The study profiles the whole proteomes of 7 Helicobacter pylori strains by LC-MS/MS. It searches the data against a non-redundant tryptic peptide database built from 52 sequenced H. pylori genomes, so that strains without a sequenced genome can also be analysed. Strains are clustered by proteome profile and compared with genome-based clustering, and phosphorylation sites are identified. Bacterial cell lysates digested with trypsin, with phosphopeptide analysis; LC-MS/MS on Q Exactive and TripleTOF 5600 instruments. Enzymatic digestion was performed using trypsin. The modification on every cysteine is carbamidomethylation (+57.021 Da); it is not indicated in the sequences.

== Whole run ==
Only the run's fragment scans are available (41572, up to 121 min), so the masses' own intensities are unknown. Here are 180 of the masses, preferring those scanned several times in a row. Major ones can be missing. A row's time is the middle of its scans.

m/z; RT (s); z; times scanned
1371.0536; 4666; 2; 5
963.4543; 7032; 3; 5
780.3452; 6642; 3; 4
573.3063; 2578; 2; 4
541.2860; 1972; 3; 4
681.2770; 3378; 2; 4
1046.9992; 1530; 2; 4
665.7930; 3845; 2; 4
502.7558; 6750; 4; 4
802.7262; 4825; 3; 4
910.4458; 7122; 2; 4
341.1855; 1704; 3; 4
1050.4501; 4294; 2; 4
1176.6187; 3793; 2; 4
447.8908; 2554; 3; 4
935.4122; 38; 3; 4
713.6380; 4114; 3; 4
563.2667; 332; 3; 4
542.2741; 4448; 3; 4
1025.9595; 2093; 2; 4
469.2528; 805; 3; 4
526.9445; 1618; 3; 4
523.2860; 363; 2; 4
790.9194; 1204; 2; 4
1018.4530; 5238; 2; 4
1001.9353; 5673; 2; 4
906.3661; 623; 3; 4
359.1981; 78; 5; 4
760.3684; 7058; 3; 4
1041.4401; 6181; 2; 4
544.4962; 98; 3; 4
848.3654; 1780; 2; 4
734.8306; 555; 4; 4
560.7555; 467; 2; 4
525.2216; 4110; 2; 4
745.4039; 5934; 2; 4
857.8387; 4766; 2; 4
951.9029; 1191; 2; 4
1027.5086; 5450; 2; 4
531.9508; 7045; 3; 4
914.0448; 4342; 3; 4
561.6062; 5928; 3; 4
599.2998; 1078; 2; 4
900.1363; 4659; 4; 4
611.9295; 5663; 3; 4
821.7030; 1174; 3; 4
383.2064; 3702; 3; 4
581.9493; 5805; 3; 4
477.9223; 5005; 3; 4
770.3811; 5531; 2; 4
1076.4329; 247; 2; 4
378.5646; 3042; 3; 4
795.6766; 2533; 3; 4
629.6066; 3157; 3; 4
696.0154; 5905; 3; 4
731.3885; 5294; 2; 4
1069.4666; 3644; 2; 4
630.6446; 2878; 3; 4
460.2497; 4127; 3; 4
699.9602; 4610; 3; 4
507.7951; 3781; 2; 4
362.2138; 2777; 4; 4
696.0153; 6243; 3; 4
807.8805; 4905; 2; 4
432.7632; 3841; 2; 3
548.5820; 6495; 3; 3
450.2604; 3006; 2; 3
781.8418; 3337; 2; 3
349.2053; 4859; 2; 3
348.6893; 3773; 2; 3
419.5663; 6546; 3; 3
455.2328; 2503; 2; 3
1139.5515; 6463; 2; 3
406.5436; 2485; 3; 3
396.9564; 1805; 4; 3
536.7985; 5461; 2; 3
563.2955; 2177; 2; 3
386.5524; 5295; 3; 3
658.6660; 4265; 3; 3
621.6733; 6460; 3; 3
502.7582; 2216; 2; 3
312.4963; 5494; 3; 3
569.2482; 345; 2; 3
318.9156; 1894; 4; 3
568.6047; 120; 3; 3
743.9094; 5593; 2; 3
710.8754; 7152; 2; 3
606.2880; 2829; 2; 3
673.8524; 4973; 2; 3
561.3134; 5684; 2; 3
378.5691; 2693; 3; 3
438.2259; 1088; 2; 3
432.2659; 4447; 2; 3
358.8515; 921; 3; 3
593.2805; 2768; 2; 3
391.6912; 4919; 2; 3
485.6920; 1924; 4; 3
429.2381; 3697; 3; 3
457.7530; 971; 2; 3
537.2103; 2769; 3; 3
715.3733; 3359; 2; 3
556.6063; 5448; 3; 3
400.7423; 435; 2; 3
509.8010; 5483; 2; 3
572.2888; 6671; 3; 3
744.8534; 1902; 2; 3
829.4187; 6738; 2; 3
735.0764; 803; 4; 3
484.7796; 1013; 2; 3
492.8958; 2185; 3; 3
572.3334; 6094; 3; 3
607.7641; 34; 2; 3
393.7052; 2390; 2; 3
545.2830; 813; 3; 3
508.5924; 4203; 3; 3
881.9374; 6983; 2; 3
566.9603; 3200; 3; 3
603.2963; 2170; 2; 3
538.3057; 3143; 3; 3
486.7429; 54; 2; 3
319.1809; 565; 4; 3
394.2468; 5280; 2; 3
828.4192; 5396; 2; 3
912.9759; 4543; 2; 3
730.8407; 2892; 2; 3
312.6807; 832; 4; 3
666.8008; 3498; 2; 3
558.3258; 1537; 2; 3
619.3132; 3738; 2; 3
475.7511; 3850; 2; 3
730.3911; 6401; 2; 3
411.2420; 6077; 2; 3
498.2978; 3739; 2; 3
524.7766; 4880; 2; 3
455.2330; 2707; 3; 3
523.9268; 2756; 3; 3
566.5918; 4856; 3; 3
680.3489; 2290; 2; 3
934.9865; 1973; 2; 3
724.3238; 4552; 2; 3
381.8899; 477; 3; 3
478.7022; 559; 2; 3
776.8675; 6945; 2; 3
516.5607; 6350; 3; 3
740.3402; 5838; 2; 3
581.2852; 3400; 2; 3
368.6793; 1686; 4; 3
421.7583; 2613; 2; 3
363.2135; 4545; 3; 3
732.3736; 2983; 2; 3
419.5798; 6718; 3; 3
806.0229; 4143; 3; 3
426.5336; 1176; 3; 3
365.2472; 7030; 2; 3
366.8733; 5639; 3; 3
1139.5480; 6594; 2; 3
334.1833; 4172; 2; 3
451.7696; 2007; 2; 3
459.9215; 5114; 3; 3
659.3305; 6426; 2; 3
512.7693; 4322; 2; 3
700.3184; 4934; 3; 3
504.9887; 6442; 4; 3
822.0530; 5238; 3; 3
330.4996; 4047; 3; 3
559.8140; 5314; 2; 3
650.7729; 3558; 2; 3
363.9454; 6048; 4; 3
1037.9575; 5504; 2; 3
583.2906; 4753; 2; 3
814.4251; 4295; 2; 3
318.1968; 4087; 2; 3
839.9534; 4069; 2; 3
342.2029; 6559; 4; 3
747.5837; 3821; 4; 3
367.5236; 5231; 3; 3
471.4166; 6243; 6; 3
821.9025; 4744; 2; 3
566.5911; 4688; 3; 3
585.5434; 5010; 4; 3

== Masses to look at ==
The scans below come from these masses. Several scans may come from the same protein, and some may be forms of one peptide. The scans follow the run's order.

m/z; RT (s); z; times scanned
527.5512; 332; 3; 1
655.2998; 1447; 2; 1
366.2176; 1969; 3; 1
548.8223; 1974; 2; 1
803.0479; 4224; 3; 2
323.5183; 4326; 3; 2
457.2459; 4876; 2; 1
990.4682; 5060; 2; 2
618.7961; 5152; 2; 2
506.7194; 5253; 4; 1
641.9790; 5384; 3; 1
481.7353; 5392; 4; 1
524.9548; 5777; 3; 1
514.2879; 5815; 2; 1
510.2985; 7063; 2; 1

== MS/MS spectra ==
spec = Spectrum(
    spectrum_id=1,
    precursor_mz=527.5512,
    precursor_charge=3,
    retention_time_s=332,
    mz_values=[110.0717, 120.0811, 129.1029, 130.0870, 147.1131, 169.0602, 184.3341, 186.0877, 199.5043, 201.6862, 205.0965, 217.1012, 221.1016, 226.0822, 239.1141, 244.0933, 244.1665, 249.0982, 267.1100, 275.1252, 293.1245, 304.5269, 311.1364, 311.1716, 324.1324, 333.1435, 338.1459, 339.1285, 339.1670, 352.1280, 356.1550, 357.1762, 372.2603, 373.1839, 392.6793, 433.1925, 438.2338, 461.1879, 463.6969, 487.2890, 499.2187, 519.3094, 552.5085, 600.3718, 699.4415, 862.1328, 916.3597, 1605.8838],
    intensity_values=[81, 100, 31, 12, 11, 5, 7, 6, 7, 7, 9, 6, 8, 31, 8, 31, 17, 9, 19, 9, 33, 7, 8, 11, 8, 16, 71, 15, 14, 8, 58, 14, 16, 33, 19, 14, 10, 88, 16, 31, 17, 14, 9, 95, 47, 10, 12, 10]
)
Matches: none found

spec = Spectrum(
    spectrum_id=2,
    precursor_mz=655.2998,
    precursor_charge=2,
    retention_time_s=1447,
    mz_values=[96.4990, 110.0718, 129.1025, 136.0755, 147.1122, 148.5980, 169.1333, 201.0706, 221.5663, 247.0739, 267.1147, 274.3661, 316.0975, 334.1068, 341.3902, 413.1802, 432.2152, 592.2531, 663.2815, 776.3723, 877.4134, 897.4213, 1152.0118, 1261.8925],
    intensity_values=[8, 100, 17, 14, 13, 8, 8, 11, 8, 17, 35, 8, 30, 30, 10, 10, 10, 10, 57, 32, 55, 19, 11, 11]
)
Matches: {"MDSVTLACGNGGK": 0.99}
Source protein: Hydrogenase assembly protein HupF (AA973_00230, A0A1A9H6L5)
Ions assigned:
m/z 147.11: y1
m/z 432.22: y5
m/z 592.25: y6
m/z 663.28: y7
m/z 776.37: y8
m/z 877.41: y9
m/z 247.07: b2
m/z 334.11: b3
m/z 129.10: y1-18
m/z 316.10: b3-18

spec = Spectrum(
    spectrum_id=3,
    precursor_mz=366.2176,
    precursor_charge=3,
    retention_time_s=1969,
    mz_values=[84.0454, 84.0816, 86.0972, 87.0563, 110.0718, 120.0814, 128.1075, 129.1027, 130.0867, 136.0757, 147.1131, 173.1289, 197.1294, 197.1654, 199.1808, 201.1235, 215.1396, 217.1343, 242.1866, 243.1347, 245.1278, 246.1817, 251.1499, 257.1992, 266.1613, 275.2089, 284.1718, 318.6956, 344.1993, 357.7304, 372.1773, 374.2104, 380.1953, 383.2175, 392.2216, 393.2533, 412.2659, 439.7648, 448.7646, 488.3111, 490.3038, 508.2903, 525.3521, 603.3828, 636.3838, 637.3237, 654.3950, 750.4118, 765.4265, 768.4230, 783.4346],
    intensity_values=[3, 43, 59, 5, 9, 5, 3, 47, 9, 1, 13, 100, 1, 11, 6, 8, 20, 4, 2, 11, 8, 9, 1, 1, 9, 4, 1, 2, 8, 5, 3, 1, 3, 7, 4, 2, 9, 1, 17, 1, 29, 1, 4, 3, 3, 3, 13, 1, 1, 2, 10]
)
Matches: {"SLLEEIHKK": 0.99}
Source protein: Outer membrane beta-barrel protein (HG562_02200, A0AAE7TSA0)
Ions assigned:
m/z 147.11: y1
m/z 275.21: y2
m/z 412.27: y3
m/z 525.35: y4
m/z 654.40: y5
m/z 783.43: y6
m/z 392.22: y6^2
m/z 448.76: y7^2
m/z 201.12: b2
m/z 129.10: y1-18
m/z 130.09: y1-17
m/z 257.20: y2-18
m/z 636.38: y5-18
m/z 318.70: y5-18^2
m/z 765.43: y6-18
m/z 383.22: y6-18^2
m/z 173.13: a2
m/z 215.14: internal LE-28
m/z 243.13: internal LE
m/z 251.15: internal IH
m/z 266.16: internal HK
m/z 372.18: internal LEE
m/z 380.20: internal EIH
m/z 508.29: internal EIHK
m/z 84.05: E-18 immonium
m/z 84.08: K-17 immonium
m/z 86.10: L/I immonium
m/z 110.07: H immonium

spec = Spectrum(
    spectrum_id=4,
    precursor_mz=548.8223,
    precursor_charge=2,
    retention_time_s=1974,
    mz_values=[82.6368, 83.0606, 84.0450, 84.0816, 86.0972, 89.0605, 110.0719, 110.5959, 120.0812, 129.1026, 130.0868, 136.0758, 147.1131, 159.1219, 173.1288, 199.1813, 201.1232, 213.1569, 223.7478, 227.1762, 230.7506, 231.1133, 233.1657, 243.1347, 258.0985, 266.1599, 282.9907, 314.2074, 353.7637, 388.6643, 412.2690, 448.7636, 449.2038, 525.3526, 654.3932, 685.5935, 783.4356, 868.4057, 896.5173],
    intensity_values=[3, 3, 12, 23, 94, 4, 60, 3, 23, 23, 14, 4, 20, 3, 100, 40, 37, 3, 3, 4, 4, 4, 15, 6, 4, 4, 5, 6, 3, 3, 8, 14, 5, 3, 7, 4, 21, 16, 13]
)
The same neutral mass as scan 3, in a different charge state and at about the same time. Shared peaks include scan 3's b2, y1, y3, y4, y5, y6 and y7^2.
Matches: {"SLLEEIHKK": 0.99}
Source protein: Outer membrane beta-barrel protein (HG562_02200, A0AAE7TSA0)
Ions assigned:
m/z 147.11: y1
m/z 412.27: y3
m/z 525.35: y4
m/z 654.39: y5
m/z 783.44: y6
m/z 896.52: y7
m/z 448.76: y7^2
m/z 201.12: b2
m/z 314.21: b3
m/z 129.10: y1-18
m/z 130.09: y1-17
m/z 173.13: a2
m/z 199.18: internal LL-28
m/z 227.18: internal LL
m/z 243.13: internal LE
m/z 266.16: internal HK
m/z 84.05: E-18 immonium
m/z 84.08: K-17 immonium
m/z 86.10: L/I immonium
m/z 110.07: H immonium

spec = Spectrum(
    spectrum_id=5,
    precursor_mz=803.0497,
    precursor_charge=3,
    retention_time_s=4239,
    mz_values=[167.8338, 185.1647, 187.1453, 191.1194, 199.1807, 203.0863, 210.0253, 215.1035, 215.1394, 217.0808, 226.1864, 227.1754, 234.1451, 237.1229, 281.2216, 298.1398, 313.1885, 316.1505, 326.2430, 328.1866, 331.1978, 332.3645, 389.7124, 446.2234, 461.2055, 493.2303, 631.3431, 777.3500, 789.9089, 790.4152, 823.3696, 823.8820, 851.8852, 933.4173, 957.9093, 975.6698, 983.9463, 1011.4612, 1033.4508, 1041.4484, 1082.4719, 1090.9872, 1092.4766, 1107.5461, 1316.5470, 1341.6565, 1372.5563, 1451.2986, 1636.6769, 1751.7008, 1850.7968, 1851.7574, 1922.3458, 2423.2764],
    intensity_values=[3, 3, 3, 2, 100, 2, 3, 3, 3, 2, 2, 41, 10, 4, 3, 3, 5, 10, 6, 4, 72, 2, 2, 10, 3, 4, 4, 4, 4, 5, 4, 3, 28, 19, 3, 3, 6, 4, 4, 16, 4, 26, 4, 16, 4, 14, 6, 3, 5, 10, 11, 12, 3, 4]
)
Matches: {"IIVDTYGGSCPHGGGAFSGKDPSK": 0.99}
Source protein: S-adenosylmethionine synthase (metK, P56460)
Ions assigned:
m/z 234.15: y2
m/z 331.20: y3
m/z 446.22: y4
m/z 631.34: y6
m/z 1107.55: y12
m/z 1341.66: y14
m/z 823.37: y17^2
m/z 851.89: y18^2
m/z 933.42: y19^2
m/z 983.95: y20^2
m/z 1041.45: y21^2
m/z 1090.99: y22^2
m/z 227.18: b2
m/z 326.24: b3
m/z 313.19: y3-18
m/z 215.10: y4-17^2
m/z 1082.47: y22-17^2
m/z 199.18: a2
m/z 217.08: internal DT
m/z 298.14: internal VDT-18
m/z 316.15: internal VDT
m/z 328.19: internal IVD

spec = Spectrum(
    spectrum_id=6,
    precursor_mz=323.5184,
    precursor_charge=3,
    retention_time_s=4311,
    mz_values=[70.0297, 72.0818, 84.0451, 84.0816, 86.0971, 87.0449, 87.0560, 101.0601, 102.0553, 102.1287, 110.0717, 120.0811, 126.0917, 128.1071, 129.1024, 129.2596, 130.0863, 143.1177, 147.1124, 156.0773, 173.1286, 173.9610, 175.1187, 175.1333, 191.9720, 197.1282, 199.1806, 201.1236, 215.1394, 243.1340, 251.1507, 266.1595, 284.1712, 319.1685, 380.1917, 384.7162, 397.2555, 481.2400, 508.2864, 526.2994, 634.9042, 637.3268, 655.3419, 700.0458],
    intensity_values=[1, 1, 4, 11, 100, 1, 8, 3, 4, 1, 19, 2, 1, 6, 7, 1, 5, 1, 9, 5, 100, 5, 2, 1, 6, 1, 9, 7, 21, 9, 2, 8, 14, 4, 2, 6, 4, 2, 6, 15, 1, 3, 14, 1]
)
Against scan 4, this peptide measures about 128.10 Da lighter. Recurring here: that scan's b2 and y1. Moved by the same mass, divided by the ion's charge: scan 4's y3 to 284.17 (y2 here), y4 to 397.26 (y3 here), y5 to 526.30 (y4 here), y6 to 655.34 (y5 here), y7^2 to 384.72 (y6^2 here).
Matches: {"SLLEEIHK": 0.99}
Source protein: Outer membrane beta-barrel protein (HG562_02200, A0AAE7TSA0)
Ions assigned:
m/z 147.11: y1
m/z 284.17: y2
m/z 397.26: y3
m/z 526.30: y4
m/z 655.34: y5
m/z 384.72: y6^2
m/z 201.12: b2
m/z 129.10: y1-18
m/z 130.09: y1-17
m/z 266.16: y2-18
m/z 508.29: y4-18
m/z 637.33: y5-18
m/z 319.17: y5-18^2
m/z 173.13: a2
m/z 215.14: internal LE-28
m/z 243.13: internal LE
m/z 251.15: internal IH
m/z 380.19: internal EIH
m/z 84.05: E-18 immonium
m/z 84.08: K-17 immonium
m/z 86.10: L/I immonium
m/z 102.06: E immonium
m/z 110.07: H immonium

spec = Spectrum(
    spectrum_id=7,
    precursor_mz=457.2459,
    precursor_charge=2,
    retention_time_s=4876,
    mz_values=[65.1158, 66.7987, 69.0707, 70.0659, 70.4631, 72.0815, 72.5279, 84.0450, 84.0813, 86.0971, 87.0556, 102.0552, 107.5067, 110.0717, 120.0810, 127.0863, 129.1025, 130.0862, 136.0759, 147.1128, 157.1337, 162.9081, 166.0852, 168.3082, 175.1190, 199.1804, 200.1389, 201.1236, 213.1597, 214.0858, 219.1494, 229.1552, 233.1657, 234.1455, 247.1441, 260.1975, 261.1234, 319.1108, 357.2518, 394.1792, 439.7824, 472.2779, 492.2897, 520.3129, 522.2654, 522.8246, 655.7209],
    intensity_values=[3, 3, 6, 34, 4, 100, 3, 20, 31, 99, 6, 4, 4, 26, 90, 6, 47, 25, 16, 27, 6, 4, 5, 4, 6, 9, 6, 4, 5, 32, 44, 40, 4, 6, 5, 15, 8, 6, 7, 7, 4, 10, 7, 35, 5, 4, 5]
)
Matches: {"VFM(+15.99)PYLK": 0.40}
Source protein: Hydrogenase assembly protein HupF (AA973_00230, A0A1A9H6L5), if the peptide is right
Ions assigned:
m/z 147.11: y1
m/z 260.20: y2
m/z 520.31: y4
m/z 247.14: b2
m/z 394.18: b3
m/z 129.10: y1-18
m/z 130.09: y1-17
m/z 219.15: a2
m/z 261.12: internal PY
m/z 70.07: P immonium
m/z 72.08: V immonium
m/z 84.08: K-17 immonium
m/z 86.10: L/I immonium
m/z 120.08: F immonium
m/z 136.08: Y immonium

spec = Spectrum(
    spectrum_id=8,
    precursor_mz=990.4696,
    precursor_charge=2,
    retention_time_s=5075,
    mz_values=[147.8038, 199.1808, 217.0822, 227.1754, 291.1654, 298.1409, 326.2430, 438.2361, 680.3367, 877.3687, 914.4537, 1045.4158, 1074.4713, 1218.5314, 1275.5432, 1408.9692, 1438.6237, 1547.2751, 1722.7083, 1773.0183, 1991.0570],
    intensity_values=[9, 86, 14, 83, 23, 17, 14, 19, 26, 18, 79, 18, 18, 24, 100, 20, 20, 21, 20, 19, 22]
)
Relative to scan 5, the neutral mass is about 427.20 Da lighter. Recurring here: that scan's b2 and b3. Shifted by that mass, divided by the ion's charge: that scan's y12 to 680.34 (y8 here), y14 to 914.45 (y10 here), y22^2 to 877.37 (y18^2 here).
Matches: {"IIVDTYGGSCPHGGGAFSGK": 0.99}
Source protein: S-adenosylmethionine synthase (metK, P56460)
Ions assigned:
m/z 291.17: y3
m/z 438.24: y4
m/z 680.34: y8
m/z 914.45: y10
m/z 1074.47: y11
m/z 1218.53: y13
m/z 1275.54: y14
m/z 1438.62: y15
m/z 877.37: y18^2
m/z 227.18: b2
m/z 326.24: b3
m/z 199.18: a2
m/z 217.08: internal DT

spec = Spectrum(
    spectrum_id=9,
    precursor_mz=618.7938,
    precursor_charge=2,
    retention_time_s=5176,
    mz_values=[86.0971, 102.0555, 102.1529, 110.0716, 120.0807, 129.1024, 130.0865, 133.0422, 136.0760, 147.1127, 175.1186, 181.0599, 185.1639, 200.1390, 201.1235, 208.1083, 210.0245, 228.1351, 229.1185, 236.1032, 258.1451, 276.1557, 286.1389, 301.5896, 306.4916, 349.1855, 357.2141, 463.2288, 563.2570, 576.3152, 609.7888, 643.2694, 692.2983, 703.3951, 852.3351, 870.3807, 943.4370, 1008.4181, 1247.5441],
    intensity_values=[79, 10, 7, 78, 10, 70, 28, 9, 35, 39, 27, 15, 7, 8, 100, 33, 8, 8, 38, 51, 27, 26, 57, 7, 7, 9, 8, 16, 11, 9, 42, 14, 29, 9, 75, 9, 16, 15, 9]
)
Matches: unknown
A peptide near this m/z would explain some peaks: DLGVCEDCLR, 2+, precursor 618.77. Ions: y1 175.12, b2 229.12, b3 286.14, y4 563.26, y5 692.30, y6 852.34, y8 1008.42

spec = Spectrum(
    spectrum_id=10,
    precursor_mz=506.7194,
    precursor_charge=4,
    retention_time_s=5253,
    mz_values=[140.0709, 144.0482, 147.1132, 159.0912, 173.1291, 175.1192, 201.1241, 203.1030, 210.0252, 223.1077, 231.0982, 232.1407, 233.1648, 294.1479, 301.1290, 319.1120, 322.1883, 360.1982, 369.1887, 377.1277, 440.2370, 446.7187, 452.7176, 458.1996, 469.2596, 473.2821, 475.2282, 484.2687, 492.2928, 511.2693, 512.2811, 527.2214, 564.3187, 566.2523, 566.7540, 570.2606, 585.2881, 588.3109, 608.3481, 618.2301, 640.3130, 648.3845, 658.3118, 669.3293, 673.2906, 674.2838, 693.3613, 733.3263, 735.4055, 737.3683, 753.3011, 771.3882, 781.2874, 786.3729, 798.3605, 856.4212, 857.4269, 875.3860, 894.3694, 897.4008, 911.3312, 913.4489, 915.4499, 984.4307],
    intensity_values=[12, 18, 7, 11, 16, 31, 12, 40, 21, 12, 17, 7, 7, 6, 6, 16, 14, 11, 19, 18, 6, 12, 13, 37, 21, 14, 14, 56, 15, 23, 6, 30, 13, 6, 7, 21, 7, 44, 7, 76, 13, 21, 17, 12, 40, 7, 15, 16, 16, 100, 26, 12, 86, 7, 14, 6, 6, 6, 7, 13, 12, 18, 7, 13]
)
Matches: no peptide assigned

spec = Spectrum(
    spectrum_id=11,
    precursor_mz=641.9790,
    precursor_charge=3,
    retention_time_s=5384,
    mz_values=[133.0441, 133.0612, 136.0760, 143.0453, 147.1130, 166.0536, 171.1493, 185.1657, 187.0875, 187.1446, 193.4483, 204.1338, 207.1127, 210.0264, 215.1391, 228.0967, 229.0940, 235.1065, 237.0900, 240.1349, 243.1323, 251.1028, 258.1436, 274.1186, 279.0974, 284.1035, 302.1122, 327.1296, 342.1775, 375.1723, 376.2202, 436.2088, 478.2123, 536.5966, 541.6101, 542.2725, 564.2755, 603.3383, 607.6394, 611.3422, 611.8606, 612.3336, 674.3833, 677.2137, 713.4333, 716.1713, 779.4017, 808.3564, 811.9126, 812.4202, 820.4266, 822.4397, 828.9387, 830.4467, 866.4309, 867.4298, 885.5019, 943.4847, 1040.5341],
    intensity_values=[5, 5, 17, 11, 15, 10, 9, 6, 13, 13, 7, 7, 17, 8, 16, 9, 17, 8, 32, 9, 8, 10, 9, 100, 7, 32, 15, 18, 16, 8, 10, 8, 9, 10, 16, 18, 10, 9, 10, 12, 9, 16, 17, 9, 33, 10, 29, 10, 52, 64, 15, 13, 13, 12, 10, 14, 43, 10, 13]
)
Matches: {"DWPNDIKDEHANITQK": 0.90}
Source protein: GIY-YIG nuclease family protein (EC547_07870, A0AB37UY34)
Ions assigned:
m/z 147.11: y1
m/z 376.22: y3
m/z 603.34: y5
m/z 674.38: y6
m/z 811.91: y14^2
m/z 541.61: y14^3
m/z 302.11: b2
m/z 258.14: y2-17
m/z 284.10: b2-18
m/z 274.12: a2
m/z 327.13: internal PND
m/z 812.42: y14^2 isotope

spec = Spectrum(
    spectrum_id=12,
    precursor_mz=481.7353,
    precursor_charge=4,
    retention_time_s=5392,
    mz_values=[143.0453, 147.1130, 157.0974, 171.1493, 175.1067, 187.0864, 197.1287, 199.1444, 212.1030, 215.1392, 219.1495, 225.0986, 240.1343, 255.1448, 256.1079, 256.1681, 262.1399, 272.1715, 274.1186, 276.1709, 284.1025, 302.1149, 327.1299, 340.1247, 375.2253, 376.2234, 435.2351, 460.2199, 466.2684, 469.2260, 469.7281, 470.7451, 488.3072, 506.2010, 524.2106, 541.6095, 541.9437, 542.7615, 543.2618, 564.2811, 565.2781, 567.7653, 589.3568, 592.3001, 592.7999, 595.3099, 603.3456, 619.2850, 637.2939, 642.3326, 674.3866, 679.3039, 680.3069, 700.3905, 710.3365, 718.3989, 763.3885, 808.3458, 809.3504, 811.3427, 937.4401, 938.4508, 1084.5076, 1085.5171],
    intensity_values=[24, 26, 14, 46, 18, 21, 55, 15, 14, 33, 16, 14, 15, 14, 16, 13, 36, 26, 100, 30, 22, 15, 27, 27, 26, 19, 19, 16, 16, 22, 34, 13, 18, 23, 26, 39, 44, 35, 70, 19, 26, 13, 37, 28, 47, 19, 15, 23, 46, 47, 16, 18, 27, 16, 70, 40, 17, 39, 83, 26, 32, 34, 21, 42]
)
Same neutral mass as scan 11, at another charge and at about the same time. Recurring here: that scan's b2, y1, y3, y5, y6 and y14^3.
Matches: {"DWPNDIKDEHANITQK": 0.99}
Source protein: GIY-YIG nuclease family protein (EC547_07870, A0AB37UY34)
Ions assigned:
m/z 147.11: y1
m/z 376.22: y3
m/z 603.35: y5
m/z 674.39: y6
m/z 470.75: y8^2
m/z 592.30: y10^2
m/z 763.39: y13^2
m/z 541.61: y14^3
m/z 302.11: b2
m/z 284.10: b2-18
m/z 274.12: a2
m/z 541.94: y14^3 isotope
Likely co-fragmented peptide: SHDPSLVDEATFK, 3+, precursor 482.57. Ions: b2 225.10, b3 340.12, y4 466.27, b5 524.21, y5 595.31, b6 637.29, y6 710.34

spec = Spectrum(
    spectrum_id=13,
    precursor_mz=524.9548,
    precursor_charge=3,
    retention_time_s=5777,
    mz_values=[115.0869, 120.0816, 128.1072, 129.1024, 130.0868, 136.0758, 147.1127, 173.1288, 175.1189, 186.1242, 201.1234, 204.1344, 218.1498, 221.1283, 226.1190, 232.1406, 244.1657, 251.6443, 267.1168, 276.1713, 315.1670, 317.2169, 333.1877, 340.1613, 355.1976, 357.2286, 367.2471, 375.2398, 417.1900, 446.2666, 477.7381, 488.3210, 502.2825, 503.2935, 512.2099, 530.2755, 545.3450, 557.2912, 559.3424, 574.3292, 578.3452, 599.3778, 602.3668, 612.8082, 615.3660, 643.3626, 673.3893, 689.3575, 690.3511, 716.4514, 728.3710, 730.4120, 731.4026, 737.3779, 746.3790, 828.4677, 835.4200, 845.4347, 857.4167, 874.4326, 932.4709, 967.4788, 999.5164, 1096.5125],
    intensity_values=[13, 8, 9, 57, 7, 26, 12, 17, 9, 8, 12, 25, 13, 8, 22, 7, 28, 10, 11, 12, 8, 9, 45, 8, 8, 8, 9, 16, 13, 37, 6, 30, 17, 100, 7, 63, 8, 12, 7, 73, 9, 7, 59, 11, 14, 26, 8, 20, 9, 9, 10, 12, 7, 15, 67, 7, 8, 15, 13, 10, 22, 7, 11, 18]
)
Matches: {"KFVIGGPQGDAGLTGR": 0.99}
Source protein: S-adenosylmethionine synthase (metK, P56460)
Ions assigned:
m/z 175.12: y1
m/z 232.14: y2
m/z 333.19: y3
m/z 503.29: y5
m/z 574.33: y6
m/z 689.36: y7
m/z 746.38: y8
m/z 874.43: y9
m/z 276.17: b2
m/z 375.24: b3
m/z 488.32: b4
m/z 545.35: b5
m/z 602.37: b6
m/z 999.52: b10
m/z 728.37: y8-18
m/z 857.42: y9-17
m/z 477.74: y10-17^2
m/z 357.23: b3-18
m/z 226.12: internal PQ
m/z 340.16: internal GGPQ
m/z 120.08: F immonium

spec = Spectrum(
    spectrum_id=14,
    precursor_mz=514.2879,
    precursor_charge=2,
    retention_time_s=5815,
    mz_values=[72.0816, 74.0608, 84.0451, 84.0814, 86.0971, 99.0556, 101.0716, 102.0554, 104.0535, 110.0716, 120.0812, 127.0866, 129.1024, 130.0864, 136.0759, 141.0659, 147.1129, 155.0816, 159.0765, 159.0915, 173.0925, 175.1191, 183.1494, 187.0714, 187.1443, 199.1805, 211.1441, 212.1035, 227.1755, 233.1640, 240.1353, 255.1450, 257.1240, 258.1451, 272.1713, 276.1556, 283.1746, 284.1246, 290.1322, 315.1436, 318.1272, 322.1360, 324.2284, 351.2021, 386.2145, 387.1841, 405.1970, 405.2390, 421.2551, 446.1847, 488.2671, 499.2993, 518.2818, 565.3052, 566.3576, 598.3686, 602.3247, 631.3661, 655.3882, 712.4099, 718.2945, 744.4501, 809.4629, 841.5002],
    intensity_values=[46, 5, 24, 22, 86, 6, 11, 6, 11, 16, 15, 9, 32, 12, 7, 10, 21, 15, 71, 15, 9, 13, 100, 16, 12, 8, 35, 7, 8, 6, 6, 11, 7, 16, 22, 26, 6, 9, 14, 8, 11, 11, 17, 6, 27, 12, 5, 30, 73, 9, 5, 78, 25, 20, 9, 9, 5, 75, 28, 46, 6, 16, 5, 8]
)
Matches: {"DAPILLEEK": 0.99}
Source protein: a variant or close relative of Outer membrane beta-barrel protein (HG562_02200, A0AAE7TSA0)
Ions assigned:
m/z 147.11: y1
m/z 276.16: y2
m/z 405.20: y3
m/z 518.28: y4
m/z 631.37: y5
m/z 744.45: y6
m/z 841.50: y7
m/z 421.26: y7^2
m/z 187.07: b2
m/z 284.12: b3
m/z 129.10: y1-18
m/z 130.09: y1-17
m/z 258.15: y2-18
m/z 387.18: y3-18
m/z 159.08: a2
m/z 324.23: internal PIL
m/z 566.36: internal PILLE
m/z 84.05: E-18 immonium
m/z 84.08: K-17 immonium
m/z 86.10: L/I immonium
m/z 102.06: E immonium

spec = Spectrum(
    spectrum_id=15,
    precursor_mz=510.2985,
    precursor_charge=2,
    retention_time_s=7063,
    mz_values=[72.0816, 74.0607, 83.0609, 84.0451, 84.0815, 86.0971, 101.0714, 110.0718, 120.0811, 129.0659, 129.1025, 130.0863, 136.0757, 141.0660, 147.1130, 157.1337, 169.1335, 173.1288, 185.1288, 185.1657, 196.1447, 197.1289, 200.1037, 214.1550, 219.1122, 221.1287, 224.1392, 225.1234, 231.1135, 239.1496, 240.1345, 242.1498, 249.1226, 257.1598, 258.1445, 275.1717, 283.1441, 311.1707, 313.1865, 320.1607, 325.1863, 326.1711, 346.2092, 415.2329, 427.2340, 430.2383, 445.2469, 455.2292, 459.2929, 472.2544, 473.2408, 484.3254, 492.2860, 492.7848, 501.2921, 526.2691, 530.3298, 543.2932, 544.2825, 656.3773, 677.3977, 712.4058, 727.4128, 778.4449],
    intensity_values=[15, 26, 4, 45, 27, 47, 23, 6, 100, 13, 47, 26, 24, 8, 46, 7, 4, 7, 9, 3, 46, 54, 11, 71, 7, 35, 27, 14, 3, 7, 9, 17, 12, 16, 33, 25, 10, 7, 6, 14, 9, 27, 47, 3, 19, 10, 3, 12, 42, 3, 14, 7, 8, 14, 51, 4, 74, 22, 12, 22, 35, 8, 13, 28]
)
Matches: {"QLTFALAQK": 0.99}
Source protein: S-adenosylmethionine synthase (metK, P56460)
Ions assigned:
m/z 147.11: y1
m/z 275.17: y2
m/z 346.21: y3
m/z 459.29: y4
m/z 530.33: y5
m/z 677.40: y6
m/z 778.44: y7
m/z 242.15: b2
m/z 129.10: y1-18
m/z 130.09: y1-17
m/z 257.16: y2-18
m/z 258.14: y2-17
m/z 224.14: b2-18
m/z 225.12: b2-17
m/z 325.19: b3-18
m/z 326.17: b3-17
m/z 472.25: b4-18
m/z 473.24: b4-17
m/z 543.29: b5-18
m/z 544.28: b5-17
m/z 656.38: b6-18
m/z 727.41: b7-18
m/z 101.07: a1
m/z 214.16: a2
m/z 501.29: precursor-18^2
m/z 157.13: internal AL-28
m/z 185.13: internal AL
m/z 200.10: internal AQ
m/z 219.11: internal FA
m/z 221.13: internal TF-28
m/z 231.11: internal TF-18
m/z 249.12: internal TF
m/z 313.19: internal LAQ
m/z 320.16: internal TFA
m/z 74.06: T immonium
m/z 84.05: Q-17 immonium
m/z 84.08: K-17 immonium
m/z 86.10: L/I immonium
m/z 120.08: F immonium

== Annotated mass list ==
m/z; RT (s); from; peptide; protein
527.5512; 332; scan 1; unlabelled; -
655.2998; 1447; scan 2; MDSVTLACGNGGK; Hydrogenase assembly protein HupF (A0A1A9H6L5)
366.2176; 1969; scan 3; SLLEEIHKK; Outer membrane beta-barrel protein (A0AAE7TSA0)
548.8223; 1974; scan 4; SLLEEIHKK; Outer membrane beta-barrel protein (A0AAE7TSA0)
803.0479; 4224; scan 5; IIVDTYGGSCPHGGGAFSGKDPSK; metK
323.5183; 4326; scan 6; SLLEEIHK; Outer membrane beta-barrel protein (A0AAE7TSA0)
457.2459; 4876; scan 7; VFM(+15.99)PYLK (only a guess); Hydrogenase assembly protein HupF (A0A1A9H6L5), if the peptide is right
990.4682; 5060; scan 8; IIVDTYGGSCPHGGGAFSGK; metK
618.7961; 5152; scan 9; unlabelled; -
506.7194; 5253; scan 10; unlabelled; -
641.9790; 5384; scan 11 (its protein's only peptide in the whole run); DWPNDIKDEHANITQK; GIY-YIG nuclease family protein (A0AB37UY34) (rests on one peptide)
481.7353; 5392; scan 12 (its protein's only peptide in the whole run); DWPNDIKDEHANITQK; GIY-YIG nuclease family protein (A0AB37UY34) (rests on one peptide)
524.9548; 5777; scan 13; KFVIGGPQGDAGLTGR; metK
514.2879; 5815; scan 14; DAPILLEEK; a variant or close relative of Outer membrane beta-barrel protein (A0AAE7TSA0)
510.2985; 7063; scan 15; QLTFALAQK; metK

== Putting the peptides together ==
- Scans 3, 4, 6 and 14: 3 peptides of Outer membrane beta-barrel protein (HG562_02200, A0AAE7TSA0) or of its close relatives.
- Scans 5, 8, 13 and 15: 4 peptides of S-adenosylmethionine synthase (metK, P56460). These scans cover residues 144-152, 230-245 and 247-270 of its 385 residues.